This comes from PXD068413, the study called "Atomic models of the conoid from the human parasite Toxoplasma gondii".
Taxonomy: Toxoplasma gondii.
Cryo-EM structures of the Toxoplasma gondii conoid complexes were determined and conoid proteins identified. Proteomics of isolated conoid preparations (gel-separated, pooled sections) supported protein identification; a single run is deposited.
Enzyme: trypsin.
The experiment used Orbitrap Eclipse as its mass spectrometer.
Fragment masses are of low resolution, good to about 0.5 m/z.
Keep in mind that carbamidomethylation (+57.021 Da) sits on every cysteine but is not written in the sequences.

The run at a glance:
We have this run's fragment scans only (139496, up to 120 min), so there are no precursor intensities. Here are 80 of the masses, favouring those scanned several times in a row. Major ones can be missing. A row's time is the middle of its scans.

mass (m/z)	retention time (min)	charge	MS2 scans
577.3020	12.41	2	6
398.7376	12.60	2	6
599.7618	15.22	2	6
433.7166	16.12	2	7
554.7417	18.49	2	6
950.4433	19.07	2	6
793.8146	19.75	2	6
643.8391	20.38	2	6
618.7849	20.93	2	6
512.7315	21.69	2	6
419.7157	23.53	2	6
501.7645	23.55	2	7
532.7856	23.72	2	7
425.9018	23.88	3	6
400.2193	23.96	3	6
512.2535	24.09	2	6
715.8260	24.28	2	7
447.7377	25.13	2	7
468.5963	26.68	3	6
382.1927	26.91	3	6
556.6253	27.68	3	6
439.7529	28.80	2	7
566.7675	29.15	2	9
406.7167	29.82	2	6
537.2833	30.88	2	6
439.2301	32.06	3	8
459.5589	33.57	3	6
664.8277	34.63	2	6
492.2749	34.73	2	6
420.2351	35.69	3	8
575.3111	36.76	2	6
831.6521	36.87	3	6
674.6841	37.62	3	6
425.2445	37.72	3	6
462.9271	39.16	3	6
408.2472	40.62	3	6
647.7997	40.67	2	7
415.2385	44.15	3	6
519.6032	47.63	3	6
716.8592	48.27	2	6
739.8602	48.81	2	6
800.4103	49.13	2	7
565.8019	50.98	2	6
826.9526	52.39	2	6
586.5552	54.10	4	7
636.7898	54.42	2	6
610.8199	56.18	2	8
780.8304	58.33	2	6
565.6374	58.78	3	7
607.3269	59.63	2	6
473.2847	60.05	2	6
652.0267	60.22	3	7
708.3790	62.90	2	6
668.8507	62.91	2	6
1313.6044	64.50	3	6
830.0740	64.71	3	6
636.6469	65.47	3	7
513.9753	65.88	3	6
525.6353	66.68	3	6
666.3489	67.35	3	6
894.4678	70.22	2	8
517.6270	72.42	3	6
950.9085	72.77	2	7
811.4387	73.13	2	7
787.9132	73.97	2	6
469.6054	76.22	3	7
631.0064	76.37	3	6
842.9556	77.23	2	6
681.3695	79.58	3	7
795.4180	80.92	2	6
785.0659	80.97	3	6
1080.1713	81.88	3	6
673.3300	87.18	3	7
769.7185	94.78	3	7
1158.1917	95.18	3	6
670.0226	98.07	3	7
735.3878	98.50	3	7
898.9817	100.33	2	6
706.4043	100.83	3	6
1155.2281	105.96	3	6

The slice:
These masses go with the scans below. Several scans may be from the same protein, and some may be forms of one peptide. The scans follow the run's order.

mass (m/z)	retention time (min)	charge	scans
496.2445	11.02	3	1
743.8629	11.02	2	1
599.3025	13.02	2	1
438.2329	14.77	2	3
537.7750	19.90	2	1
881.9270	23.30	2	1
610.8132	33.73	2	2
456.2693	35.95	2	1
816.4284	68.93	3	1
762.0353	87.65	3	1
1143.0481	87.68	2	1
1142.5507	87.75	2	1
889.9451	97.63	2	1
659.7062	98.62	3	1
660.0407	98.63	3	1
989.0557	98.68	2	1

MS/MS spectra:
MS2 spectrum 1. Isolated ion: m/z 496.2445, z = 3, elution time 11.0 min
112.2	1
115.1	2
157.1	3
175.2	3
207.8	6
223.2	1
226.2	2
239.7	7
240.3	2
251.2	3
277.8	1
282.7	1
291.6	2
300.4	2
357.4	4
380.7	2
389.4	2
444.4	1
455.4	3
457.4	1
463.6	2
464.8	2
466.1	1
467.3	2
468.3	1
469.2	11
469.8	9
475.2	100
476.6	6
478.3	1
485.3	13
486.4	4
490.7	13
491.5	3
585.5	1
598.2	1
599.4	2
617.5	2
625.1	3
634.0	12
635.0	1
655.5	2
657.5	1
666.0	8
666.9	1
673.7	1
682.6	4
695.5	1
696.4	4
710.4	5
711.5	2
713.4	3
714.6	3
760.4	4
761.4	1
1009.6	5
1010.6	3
Peak assignments: 157.1 is y1-H2O; 175.2 is y1; 239.7 is y3(2+); 389.4 is y6(2+); 467.3 is b5-H2O; 485.3 is b5; 486.4 is b5 isotope; 490.7 is prec-H2O(3+); 666.0 is y12(2+); 710.4 is b7; 711.5 is b7 isotope; 760.4 is y6-NH3; 761.4 is y6-NH3 isotope; 1009.6 is b10; 1010.6 is b10 isotope
Candidates, best first:
* RPSGSPQPSDM(+15.99)RR (prob. 99%)
Protein: Uncharacterized protein (TGME49_262933, S8GMC0)

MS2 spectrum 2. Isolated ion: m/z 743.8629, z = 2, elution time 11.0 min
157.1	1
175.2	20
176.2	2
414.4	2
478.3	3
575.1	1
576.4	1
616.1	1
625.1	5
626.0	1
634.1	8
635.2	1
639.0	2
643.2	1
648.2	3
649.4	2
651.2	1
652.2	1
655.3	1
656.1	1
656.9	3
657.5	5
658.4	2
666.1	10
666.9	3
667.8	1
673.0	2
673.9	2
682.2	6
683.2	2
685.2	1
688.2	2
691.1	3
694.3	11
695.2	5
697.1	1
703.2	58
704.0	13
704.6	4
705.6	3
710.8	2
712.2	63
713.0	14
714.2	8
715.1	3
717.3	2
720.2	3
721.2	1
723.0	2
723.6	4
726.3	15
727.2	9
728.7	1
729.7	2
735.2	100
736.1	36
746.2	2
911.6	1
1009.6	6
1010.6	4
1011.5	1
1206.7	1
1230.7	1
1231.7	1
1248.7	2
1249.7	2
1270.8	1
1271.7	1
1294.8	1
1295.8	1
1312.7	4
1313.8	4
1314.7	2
The same neutral mass as scan 1, in a different charge state and at about the same time. Recurring here: scan 1's b10, y1 and y12(2+).
Peak assignments: 175.2 is y1; 478.3 is y3; 666.1 is y12(2+); 735.2 is prec-H2O(2+); 1009.6 is b10; 1010.6 is b10 isotope
Candidates, best first:
* RPSGSPQPSDM(+15.99)RR (prob. 90%)
Protein: Uncharacterized protein (TGME49_262933, S8GMC0)

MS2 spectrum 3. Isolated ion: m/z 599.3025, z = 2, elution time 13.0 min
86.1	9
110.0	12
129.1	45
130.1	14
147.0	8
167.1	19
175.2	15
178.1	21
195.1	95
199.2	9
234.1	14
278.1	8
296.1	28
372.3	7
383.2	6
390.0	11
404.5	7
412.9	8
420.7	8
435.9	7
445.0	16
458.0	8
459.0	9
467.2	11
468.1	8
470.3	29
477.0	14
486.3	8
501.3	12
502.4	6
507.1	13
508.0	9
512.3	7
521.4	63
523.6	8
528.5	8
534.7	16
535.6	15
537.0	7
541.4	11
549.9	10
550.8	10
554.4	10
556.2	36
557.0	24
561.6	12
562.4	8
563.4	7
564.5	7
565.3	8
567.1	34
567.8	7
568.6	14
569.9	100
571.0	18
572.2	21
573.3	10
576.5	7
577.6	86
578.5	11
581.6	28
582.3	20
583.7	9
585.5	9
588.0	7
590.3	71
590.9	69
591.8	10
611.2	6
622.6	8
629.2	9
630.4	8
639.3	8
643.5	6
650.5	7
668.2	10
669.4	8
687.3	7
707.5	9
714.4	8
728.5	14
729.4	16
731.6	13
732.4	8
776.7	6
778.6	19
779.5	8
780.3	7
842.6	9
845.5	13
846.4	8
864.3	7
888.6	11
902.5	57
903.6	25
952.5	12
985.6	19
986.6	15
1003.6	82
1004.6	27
Peak assignments: 86.1 is imm L/I; 110.0 is imm H; 167.1 is a2; 175.2 is y1; 195.1 is b2; 278.1 is b3-H2O; 296.1 is b3; 467.2 is b5; 501.3 is y5; 590.3 is prec-H2O(2+); 714.4 is y7-NH3; 731.6 is y7; 732.4 is y7 isotope; 845.5 is y8; 846.4 is y8 isotope; 864.3 is b9-NH3; 902.5 is y9; 903.6 is y9 isotope; 952.5 is b10; 1003.6 is y10; 1004.6 is y10 isotope
Candidates, best first:
* GHTGNTEIAAAR (prob. 99%)
Protein: Uncharacterized protein (TGME49_262933, S8GMC0)

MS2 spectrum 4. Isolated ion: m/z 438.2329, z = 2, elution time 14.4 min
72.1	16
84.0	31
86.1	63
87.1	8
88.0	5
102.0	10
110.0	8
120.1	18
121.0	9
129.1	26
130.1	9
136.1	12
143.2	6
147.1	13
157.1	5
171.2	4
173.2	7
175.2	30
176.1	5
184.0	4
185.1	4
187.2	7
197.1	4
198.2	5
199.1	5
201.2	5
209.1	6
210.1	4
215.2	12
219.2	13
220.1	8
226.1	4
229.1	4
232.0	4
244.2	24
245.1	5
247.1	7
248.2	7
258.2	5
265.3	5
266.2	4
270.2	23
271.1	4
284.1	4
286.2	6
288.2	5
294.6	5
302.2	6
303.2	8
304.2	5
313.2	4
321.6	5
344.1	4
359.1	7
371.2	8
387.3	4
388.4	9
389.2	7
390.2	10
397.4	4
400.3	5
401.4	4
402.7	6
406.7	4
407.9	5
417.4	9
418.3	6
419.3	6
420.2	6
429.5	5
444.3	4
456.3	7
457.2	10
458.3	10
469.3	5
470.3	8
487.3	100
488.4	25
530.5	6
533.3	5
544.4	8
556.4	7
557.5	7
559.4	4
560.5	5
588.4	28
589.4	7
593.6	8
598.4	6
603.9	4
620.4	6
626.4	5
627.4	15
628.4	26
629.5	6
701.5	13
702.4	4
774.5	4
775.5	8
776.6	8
Peak assignments: 86.1 is imm L/I; 147.1 is a2; 175.2 is y1 or b2; 215.2 is y2-NH3; 244.2 is y5(2+); 270.2 is b3-H2O; 288.2 is b3; 303.2 is y3; 371.2 is b4-H2O; 390.2 is y4; 487.3 is y5; 488.4 is y5 isotope; 588.4 is y6; 589.4 is y6 isotope; 626.4 is b7-H2O; 701.5 is y7; 702.4 is y7 isotope
Candidates, best first:
* SSLTPSAGR (prob. 99%)
Protein: Uncharacterized protein (TGME49_262933, S8GMC0)

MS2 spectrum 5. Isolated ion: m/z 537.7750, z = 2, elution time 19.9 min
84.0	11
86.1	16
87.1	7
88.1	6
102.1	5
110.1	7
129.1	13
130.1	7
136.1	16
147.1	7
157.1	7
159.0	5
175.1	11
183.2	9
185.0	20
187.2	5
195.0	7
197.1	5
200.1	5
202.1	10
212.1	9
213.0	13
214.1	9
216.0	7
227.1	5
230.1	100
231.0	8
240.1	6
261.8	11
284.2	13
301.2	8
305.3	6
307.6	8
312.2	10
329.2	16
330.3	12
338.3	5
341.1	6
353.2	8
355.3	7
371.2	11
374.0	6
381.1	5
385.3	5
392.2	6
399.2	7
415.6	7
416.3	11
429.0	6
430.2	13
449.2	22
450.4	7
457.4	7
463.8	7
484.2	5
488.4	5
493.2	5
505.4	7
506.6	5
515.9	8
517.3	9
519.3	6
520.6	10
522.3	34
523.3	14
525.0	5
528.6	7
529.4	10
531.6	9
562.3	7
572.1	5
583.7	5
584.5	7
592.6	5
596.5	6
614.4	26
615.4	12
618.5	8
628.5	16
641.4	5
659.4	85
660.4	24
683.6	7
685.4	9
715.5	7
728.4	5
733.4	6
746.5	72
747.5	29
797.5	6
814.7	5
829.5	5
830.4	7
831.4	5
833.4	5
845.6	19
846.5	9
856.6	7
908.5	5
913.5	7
Peak assignments: 86.1 is imm L/I; 129.1 is y1-H2O; 147.1 is y1; 202.1 is a2; 212.1 is b2-H2O; 213.0 is b2-NH3; 230.1 is b2; 301.2 is a3; 305.3 is y3; 312.2 is b3-NH3; 329.2 is b3; 392.2 is y4; 399.2 is b4-NH3; 416.3 is b4; 449.2 is y5; 562.3 is y6; 641.4 is y7-H2O; 659.4 is y7; 660.4 is y7 isotope; 728.4 is y8-H2O; 746.5 is y8; 747.5 is y8 isotope; 845.6 is y9; 846.5 is y9 isotope
Candidates, best first:
* DNVSPLGSSAK (prob. 99%)
Protein: Uncharacterized protein (TGME49_262933, S8GMC0)

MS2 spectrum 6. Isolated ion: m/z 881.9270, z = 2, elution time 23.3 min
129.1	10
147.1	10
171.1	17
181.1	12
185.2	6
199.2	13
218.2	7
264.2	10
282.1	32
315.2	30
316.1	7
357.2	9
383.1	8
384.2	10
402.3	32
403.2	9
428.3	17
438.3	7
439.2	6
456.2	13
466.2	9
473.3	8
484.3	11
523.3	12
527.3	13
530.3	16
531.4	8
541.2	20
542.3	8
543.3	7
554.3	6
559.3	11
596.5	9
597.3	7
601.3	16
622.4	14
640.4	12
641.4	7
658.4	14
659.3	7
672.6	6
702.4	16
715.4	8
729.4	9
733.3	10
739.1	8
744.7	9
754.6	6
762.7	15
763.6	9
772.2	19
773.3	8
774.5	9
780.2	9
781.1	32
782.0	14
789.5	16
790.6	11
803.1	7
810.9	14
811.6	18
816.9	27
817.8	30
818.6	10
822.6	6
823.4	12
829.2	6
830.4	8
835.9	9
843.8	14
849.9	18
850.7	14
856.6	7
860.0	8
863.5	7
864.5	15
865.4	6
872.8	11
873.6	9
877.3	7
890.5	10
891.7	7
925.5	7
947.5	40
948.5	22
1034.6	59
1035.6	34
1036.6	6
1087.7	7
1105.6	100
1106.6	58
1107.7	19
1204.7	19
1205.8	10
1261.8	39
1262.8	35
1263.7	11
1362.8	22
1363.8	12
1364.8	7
Peak assignments: 129.1 is y1-H2O; 147.1 is y1; 185.2 is b2-H2O; 218.2 is y2; 282.1 is b3-H2O; 315.2 is y3; 383.1 is b4-H2O; 402.3 is y4; 403.2 is y4 isotope; 473.3 is y5; 484.3 is b5-H2O; 530.3 is y6; 541.2 is b6-H2O; 542.3 is b6-H2O isotope; 559.3 is b6; 601.3 is y7; 640.4 is b7-H2O; 658.4 is b7; 659.3 is b7 isotope; 702.4 is y8; 729.4 is b8; 781.1 is y18(2+); 789.5 is y9; 790.6 is y9 isotope; 890.5 is y10; 891.7 is y10 isotope; 947.5 is y11; 948.5 is y11 isotope; 1034.6 is y12; 1035.6 is y12 isotope; 1087.7 is y13-H2O; 1105.6 is y13; 1106.6 is y13 isotope; 1204.7 is y14; 1205.8 is y14 isotope; 1261.8 is y15; 1262.8 is y15 isotope; 1362.8 is y16; 1363.8 is y16 isotope
Candidates, best first:
* DSPTTGVASGTSTAGASPAK (prob. 99%)
Protein: Uncharacterized protein (TGME49_262933, S8GMC0)

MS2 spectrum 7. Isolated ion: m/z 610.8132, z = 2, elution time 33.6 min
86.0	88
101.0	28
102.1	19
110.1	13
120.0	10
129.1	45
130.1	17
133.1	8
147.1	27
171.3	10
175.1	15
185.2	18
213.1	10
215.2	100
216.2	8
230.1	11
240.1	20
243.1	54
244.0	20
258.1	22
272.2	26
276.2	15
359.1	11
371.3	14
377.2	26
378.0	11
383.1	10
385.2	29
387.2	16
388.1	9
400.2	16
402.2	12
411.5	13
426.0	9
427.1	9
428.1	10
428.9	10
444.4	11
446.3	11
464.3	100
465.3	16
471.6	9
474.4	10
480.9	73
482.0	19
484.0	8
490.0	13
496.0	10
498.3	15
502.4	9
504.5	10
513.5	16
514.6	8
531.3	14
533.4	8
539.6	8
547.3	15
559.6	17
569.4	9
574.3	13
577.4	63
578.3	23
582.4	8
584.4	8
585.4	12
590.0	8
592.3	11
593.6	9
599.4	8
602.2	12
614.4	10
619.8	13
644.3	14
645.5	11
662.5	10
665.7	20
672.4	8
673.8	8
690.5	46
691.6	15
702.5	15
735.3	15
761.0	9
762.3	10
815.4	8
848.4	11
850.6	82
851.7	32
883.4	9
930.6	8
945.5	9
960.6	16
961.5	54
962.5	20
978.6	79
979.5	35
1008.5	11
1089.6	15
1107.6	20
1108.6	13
Peak assignments: 129.1 is y1-H2O; 147.1 is y1; 215.2 is a2; 243.1 is b2; 276.2 is y2; 371.3 is b3; 377.2 is y3; 426.0 is y7(2+); 446.3 is y4-H2O; 464.3 is y4; 465.3 is y4 isotope; 490.0 is y8(2+); 531.3 is b4; 577.4 is y5; 578.3 is y5 isotope; 602.2 is prec-H2O(2+); 644.3 is b5; 672.4 is y6-H2O; 690.5 is y6; 691.6 is y6 isotope; 850.6 is y7; 851.7 is y7 isotope; 945.5 is b8; 960.6 is y8-H2O; 961.5 is y8-NH3; 962.5 is y8-NH3 isotope; 978.6 is y8; 979.5 is y8 isotope; 1089.6 is y9-H2O; 1107.6 is y9; 1108.6 is y9 isotope
Candidates, best first:
* LEQCLLSTEK (prob. 99%)
Protein: Uncharacterized protein (TGME49_262933, S8GMC0)

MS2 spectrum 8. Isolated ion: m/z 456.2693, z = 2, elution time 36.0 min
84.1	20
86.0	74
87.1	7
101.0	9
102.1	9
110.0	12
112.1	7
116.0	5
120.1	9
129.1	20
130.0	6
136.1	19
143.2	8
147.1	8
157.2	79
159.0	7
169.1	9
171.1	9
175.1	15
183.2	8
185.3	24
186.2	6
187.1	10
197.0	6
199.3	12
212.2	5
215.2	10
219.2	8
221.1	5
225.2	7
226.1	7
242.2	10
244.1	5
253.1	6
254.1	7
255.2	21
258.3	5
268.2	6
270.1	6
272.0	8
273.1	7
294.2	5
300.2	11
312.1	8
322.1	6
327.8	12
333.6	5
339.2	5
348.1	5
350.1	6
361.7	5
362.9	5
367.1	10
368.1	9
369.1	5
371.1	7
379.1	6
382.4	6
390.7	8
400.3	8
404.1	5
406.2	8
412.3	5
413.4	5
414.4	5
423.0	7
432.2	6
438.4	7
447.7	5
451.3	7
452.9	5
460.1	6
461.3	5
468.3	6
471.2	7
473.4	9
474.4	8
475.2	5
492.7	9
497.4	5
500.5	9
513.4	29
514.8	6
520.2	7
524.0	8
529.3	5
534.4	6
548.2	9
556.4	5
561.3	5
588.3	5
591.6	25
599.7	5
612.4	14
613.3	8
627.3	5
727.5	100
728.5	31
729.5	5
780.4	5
Peak assignments: 86.0 is imm L/I; 157.2 is a2 or y1-H2O; 175.1 is y1; 185.3 is b2; 255.2 is y2-NH3; 300.2 is b3; 400.3 is y3; 513.4 is y4; 612.4 is y5; 727.5 is y6; 728.5 is y6 isotope
Candidates, best first:
* AIDVLQPR (prob. 95%)
Protein: Uncharacterized protein (TGME49_223270, S8GEL4)

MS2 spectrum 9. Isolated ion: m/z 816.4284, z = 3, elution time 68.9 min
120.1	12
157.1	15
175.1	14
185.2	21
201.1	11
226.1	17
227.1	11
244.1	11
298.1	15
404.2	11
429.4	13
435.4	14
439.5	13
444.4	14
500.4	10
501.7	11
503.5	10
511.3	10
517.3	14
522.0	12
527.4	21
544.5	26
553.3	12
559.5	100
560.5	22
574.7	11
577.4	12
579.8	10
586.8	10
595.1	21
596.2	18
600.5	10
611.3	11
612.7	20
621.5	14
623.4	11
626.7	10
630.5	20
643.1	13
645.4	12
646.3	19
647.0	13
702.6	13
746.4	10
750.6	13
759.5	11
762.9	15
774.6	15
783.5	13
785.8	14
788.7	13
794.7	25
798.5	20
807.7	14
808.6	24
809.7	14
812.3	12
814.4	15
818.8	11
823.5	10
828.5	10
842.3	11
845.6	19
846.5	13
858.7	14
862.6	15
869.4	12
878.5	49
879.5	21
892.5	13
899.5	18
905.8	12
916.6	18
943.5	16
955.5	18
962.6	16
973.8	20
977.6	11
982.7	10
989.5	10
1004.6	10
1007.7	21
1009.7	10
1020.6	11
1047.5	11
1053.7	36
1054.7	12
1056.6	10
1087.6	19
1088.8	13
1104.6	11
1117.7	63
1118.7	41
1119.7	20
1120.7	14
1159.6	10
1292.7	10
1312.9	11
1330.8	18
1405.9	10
Peak assignments: 157.1 is a2 or y1-H2O; 175.1 is y1; 185.2 is b2; 404.2 is y3; 435.4 is b4; 500.4 is y4-NH3; 517.3 is y4; 544.5 is b11(2+); 559.5 is y9(2+); 579.8 is b12(2+); 630.5 is y5; 645.4 is y11(2+) or b6; 774.6 is b7; 845.6 is b8; 892.5 is y7; 916.6 is b9; 1020.6 is y8; 1117.7 is y9; 1118.7 is y9 isotope; 1330.8 is b14
Candidates, best first:
* ALLHPLEAAGNATAPQM(+15.99)DLLQTR (prob. 99%)
Protein: Uncharacterized protein (TGME49_223270, S8GEL4)

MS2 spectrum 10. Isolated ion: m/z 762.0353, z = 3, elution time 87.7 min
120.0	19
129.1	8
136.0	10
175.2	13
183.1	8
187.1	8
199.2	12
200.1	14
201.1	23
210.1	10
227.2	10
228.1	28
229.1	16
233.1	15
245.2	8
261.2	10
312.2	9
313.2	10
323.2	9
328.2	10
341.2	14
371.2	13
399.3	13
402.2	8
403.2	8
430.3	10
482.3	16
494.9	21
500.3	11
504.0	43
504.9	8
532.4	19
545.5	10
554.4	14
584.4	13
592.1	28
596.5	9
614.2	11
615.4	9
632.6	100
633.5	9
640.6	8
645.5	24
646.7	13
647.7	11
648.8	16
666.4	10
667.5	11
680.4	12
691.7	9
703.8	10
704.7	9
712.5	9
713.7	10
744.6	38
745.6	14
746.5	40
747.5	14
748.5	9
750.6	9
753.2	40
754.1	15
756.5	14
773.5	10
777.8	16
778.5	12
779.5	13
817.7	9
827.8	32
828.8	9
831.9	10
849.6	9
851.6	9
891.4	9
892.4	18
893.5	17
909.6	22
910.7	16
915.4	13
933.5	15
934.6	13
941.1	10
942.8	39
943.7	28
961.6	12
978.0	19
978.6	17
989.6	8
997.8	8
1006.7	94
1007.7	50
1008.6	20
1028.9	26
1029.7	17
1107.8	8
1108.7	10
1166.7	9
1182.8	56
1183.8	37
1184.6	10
Peak assignments: 175.2 is y1; 313.2 is b4-H2O; 430.3 is b5; 504.0 is y8(2+); 532.4 is y4; 645.5 is y5; 744.6 is y13-H2O(2+); 746.5 is y6; 747.5 is y6 isotope; 753.2 is y13(2+); 779.5 is b8; 909.6 is y7; 910.7 is y7 isotope; 933.5 is b10; 941.1 is b18(2+); 989.6 is y8-NH3; 1006.7 is y8; 1007.7 is y8 isotope; 1107.8 is y9
Candidates, best first:
* DGTGVSDFPGPFTPYTLQTQR (prob. 99%)
Protein: Uncharacterized protein (TGME49_262933, S8GMC0)

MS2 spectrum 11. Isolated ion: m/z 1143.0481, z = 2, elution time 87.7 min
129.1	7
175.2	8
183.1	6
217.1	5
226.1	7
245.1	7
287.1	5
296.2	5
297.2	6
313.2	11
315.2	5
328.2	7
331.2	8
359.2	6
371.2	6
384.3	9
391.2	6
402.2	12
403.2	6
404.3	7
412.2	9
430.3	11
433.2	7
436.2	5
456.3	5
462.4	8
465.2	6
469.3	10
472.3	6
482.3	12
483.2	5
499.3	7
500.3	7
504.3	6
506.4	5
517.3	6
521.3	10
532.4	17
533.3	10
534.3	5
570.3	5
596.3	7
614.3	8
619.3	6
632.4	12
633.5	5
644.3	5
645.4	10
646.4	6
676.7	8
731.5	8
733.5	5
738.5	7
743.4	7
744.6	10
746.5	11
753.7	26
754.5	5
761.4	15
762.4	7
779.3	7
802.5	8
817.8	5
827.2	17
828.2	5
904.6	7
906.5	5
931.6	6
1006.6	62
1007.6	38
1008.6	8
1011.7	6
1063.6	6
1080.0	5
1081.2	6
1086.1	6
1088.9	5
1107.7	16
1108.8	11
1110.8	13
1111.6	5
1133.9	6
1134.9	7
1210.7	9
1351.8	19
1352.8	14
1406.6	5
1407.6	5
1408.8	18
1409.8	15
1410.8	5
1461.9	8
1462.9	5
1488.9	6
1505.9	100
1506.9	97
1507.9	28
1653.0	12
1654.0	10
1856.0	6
Peak assignments: 175.2 is y1; 313.2 is b4-H2O; 331.2 is b4; 402.2 is a5; 404.3 is y3; 412.2 is b5-H2O; 430.3 is b5; 499.3 is b6-H2O; 500.3 is b6-NH3; 517.3 is b6; 532.4 is y4; 614.3 is b7-H2O; 632.4 is b7; 633.5 is b7 isotope; 645.4 is y5; 676.7 is y11(2+); 744.6 is y13-H2O(2+); 746.5 is y6; 753.7 is y13(2+); 761.4 is b8-H2O; 779.3 is b8; 827.2 is y14(2+); 1006.6 is y8; 1007.6 is y8 isotope; 1107.7 is y9; 1108.8 is y9 isotope; 1351.8 is y11; 1352.8 is y11 isotope; 1408.8 is y12; 1409.8 is y12 isotope; 1488.9 is y13-NH3; 1505.9 is y13; 1506.9 is y13 isotope; 1653.0 is y14; 1654.0 is y14 isotope
Candidates, best first:
* DGTGVSDFPGPFTPYTLQTQR with an M+1 precursor (prob. 99%)
Protein: Uncharacterized protein (TGME49_262933, S8GMC0)

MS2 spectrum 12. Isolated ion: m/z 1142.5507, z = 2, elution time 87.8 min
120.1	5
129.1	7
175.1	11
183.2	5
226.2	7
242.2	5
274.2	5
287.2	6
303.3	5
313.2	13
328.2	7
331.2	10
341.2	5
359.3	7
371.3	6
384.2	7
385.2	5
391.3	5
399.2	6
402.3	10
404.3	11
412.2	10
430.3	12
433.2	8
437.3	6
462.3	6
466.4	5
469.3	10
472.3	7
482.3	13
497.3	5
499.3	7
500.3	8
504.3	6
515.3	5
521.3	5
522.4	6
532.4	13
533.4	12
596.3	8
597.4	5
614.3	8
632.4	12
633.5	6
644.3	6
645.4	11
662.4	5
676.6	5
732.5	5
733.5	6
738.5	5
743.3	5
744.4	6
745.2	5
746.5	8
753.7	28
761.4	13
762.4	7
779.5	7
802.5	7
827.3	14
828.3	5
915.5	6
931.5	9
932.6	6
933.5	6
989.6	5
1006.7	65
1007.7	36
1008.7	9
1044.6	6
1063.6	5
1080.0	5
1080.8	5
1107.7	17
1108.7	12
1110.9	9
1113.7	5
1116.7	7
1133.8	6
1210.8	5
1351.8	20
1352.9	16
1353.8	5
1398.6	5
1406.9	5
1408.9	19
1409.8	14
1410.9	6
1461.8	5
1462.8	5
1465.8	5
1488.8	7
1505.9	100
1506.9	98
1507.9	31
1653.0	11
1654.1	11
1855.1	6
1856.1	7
The same neutral mass as scan 10, at another charge and at about the same time. Recurring here: that scan's b10, y1, y4, y5, y6, y8, y9 and y13(2+).
Peak assignments: 120.1 is imm F; 175.1 is y1; 274.2 is b3; 313.2 is b4-H2O; 331.2 is b4; 402.3 is a5; 404.3 is y3; 412.2 is b5-H2O; 430.3 is b5; 499.3 is b6-H2O; 500.3 is b6-NH3; 515.3 is y4-NH3; 532.4 is y4; 614.3 is b7-H2O; 632.4 is b7; 633.5 is b7 isotope; 645.4 is y5; 676.6 is y11(2+); 746.5 is y6; 753.7 is y13(2+); 761.4 is b8-H2O; 779.5 is b8; 827.3 is y14(2+); 915.5 is b10-H2O; 933.5 is b10; 989.6 is y8-NH3; 1006.7 is y8; 1007.7 is y8 isotope; 1107.7 is y9; 1108.7 is y9 isotope; 1133.8 is prec-H2O(2+); 1351.8 is y11; 1352.9 is y11 isotope; 1408.9 is y12; 1409.8 is y12 isotope; 1488.8 is y13-NH3; 1505.9 is y13; 1506.9 is y13 isotope; 1653.0 is y14; 1654.1 is y14 isotope; 1855.1 is y16; 1856.1 is y16 isotope
Candidates, best first:
* DGTGVSDFPGPFTPYTLQTQR (prob. 99%)
Protein: Uncharacterized protein (TGME49_262933, S8GMC0)

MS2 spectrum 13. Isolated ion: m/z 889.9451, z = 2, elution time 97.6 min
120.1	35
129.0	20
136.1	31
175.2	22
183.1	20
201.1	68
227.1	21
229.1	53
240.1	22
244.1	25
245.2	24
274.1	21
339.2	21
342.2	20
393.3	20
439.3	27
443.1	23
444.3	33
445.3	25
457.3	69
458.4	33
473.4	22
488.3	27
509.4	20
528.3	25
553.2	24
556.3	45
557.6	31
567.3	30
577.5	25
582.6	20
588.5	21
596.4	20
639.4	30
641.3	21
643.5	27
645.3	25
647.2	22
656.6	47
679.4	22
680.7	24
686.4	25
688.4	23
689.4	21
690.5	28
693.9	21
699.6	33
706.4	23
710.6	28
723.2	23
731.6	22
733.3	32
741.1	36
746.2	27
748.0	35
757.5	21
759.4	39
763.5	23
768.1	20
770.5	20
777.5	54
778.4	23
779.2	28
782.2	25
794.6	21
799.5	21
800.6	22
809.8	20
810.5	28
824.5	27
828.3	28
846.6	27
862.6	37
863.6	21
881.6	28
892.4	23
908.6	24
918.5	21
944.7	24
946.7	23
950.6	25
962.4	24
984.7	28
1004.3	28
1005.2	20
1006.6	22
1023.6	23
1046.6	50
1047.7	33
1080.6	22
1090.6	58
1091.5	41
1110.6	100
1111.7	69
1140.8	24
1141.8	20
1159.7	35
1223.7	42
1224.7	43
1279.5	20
Peak assignments: 175.2 is y1; 201.1 is a2; 229.1 is b2; 342.2 is b3; 439.3 is b4-H2O; 457.3 is b4; 458.4 is y4; 528.3 is a5; 556.3 is b5; 688.4 is y6-H2O; 706.4 is y6; 908.6 is y8; 1023.6 is y9; 1110.6 is y10; 1111.7 is y10 isotope; 1223.7 is y11
Candidates, best first:
* DLLDVLSDSDTM(+15.99)AVLR (prob. 99%)
Protein: Uncharacterized protein (TGME49_223270, S8GEL4)

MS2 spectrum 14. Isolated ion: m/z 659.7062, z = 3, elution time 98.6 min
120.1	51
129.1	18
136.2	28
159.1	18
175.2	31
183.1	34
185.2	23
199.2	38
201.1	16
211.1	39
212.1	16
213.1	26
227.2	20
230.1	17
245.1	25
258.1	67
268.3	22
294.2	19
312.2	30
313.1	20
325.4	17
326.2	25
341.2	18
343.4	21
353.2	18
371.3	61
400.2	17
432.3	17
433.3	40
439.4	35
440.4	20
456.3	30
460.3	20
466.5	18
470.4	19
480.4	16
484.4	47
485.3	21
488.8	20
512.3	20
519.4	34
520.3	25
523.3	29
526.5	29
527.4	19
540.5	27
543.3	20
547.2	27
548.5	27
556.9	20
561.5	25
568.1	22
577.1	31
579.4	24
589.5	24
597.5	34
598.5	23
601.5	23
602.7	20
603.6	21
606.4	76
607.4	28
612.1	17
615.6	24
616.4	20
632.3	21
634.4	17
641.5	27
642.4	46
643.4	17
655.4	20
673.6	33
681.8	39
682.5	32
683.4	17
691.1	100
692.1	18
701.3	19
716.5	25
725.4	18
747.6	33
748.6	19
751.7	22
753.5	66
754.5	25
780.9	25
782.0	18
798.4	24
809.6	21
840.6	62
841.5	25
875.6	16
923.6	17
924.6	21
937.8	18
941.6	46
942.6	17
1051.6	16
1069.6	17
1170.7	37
Peak assignments: 120.1 is imm F; 175.2 is y1; 258.1 is b3; 353.2 is b4-H2O; 371.3 is b4; 432.3 is y4; 484.4 is b5; 485.3 is b5 isotope; 519.4 is y5; 597.5 is b6; 606.4 is y6; 607.4 is y6 isotope; 642.4 is y12(2+); 691.1 is y13(2+); 747.6 is y14(2+); 753.5 is y7; 754.5 is y7 isotope; 840.6 is y8; 841.5 is y8 isotope; 941.6 is y9; 942.6 is y9 isotope; 1069.6 is y10; 1170.7 is y11
Candidates, best first:
* SGLLLLPLTQTSFSSVASR (prob. 99%)
Protein: Uncharacterized protein (TGME49_223270, S8GEL4)

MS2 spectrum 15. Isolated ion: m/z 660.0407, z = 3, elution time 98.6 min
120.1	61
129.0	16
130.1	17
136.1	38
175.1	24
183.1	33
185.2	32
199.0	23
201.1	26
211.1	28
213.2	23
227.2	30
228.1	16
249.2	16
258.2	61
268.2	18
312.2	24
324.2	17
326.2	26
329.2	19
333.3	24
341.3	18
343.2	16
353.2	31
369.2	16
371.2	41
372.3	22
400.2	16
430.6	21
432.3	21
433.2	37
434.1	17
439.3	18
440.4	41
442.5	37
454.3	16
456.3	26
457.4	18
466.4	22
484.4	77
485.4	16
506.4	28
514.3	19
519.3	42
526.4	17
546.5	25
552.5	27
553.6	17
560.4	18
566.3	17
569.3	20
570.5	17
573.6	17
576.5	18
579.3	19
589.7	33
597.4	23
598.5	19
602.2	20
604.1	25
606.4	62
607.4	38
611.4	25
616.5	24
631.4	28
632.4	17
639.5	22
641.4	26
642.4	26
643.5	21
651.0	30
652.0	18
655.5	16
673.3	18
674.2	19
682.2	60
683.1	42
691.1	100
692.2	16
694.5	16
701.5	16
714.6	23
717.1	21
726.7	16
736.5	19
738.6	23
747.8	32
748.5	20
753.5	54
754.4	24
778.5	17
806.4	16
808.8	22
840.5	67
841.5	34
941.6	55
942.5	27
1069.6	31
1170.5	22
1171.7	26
Peak assignments: 120.1 is imm F; 175.1 is y1; 258.2 is b3; 333.3 is y3; 371.2 is b4; 432.3 is y4; 466.4 is b5-H2O; 484.4 is b5; 485.4 is b5 isotope; 519.3 is y5; 597.4 is b6; 604.1 is b12-H2O(2+); 606.4 is y6; 642.4 is y12(2+); 691.1 is y13(2+); 694.5 is b7; 736.5 is y7-NH3; 747.8 is y14(2+); 753.5 is y7; 754.4 is y7 isotope; 840.5 is y8; 841.5 is y8 isotope; 941.6 is y9; 942.5 is y9 isotope; 1069.6 is y10
Candidates, best first:
* SGLLLLPLTQTSFSSVASR with an M+1 precursor (prob. 99%)
Protein: Uncharacterized protein (TGME49_223270, S8GEL4)

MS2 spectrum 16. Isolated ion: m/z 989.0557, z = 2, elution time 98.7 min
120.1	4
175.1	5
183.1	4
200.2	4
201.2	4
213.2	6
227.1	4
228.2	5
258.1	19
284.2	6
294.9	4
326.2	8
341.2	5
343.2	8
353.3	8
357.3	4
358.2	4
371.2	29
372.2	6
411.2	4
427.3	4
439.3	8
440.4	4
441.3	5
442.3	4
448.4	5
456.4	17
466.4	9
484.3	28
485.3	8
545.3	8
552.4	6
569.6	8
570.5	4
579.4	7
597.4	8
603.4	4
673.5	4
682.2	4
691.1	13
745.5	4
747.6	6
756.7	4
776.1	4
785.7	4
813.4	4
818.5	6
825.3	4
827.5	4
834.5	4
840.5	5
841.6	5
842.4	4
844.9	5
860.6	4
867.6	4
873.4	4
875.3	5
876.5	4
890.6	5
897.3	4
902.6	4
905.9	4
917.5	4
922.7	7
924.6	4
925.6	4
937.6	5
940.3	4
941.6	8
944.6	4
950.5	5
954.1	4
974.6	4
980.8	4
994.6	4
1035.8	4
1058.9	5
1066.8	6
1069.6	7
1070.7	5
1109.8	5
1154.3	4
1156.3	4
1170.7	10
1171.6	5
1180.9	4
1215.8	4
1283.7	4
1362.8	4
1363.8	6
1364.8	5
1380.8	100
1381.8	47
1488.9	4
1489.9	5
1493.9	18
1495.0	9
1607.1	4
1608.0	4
Same neutral mass as scan 14, in a different charge state and at about the same time. Recurring here: that scan's b4, b5, b6, y8, y9, y10, y11 and y13(2+).
Peak assignments: 120.1 is imm F; 258.1 is b3; 343.2 is a4; 353.3 is b4-H2O; 371.2 is b4; 372.2 is b4 isotope; 456.4 is a5; 466.4 is b5-H2O; 484.3 is b5; 485.3 is b5 isotope; 569.6 is a6; 579.4 is b6-H2O; 597.4 is b6; 691.1 is y13(2+); 840.5 is y8; 890.6 is b9-H2O; 924.6 is y9-NH3; 941.6 is y9; 1069.6 is y10; 1070.7 is y10 isotope; 1109.8 is a11; 1170.7 is y11; 1171.6 is y11 isotope; 1283.7 is y12; 1362.8 is y13-H2O; 1363.8 is y13-NH3; 1364.8 is y13-NH3 isotope; 1380.8 is y13; 1381.8 is y13 isotope; 1493.9 is y14; 1495.0 is y14 isotope
Candidates, best first:
* SGLLLLPLTQTSFSSVASR (prob. 99%)
Protein: Uncharacterized protein (TGME49_223270, S8GEL4)

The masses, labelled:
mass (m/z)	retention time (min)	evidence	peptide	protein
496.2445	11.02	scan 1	RPSGSPQPSDM(+15.99)RR	Uncharacterized protein (S8GMC0)
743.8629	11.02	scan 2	RPSGSPQPSDM(+15.99)RR	Uncharacterized protein (S8GMC0)
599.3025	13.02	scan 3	GHTGNTEIAAAR	Uncharacterized protein (S8GMC0)
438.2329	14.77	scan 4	SSLTPSAGR	Uncharacterized protein (S8GMC0)
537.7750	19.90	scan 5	DNVSPLGSSAK	Uncharacterized protein (S8GMC0)
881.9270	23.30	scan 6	DSPTTGVASGTSTAGASPAK	Uncharacterized protein (S8GMC0)
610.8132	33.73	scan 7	LEQCLLSTEK	Uncharacterized protein (S8GMC0)
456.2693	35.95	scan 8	AIDVLQPR	Uncharacterized protein (S8GEL4)
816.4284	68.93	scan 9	ALLHPLEAAGNATAPQM(+15.99)DLLQTR	Uncharacterized protein (S8GEL4)
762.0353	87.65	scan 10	DGTGVSDFPGPFTPYTLQTQR	Uncharacterized protein (S8GMC0)
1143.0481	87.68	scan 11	DGTGVSDFPGPFTPYTLQTQR with an M+1 precursor	Uncharacterized protein (S8GMC0)
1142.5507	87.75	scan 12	DGTGVSDFPGPFTPYTLQTQR	Uncharacterized protein (S8GMC0)
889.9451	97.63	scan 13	DLLDVLSDSDTM(+15.99)AVLR	Uncharacterized protein (S8GEL4)
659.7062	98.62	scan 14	SGLLLLPLTQTSFSSVASR	Uncharacterized protein (S8GEL4)
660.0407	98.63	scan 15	SGLLLLPLTQTSFSSVASR with an M+1 precursor	Uncharacterized protein (S8GEL4)
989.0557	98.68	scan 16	SGLLLLPLTQTSFSSVASR	Uncharacterized protein (S8GEL4)

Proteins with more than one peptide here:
- Scans 1, 2, 3, 4, 5, 6, 7, 10, 11 and 12: 7 peptides of Uncharacterized protein (TGME49_262933, S8GMC0). These scans cover residues 32-52, 94-102, 138-157, 164-173, 279-291, 306-316 and 329-340 of its 666 residues.
- Scans 8, 9, 13, 14, 15 and 16: 4 peptides of Uncharacterized protein (TGME49_223270, S8GEL4). These scans cover residues 318-325, 842-857, 1101-1123 and 1237-1255 of its 1352 residues.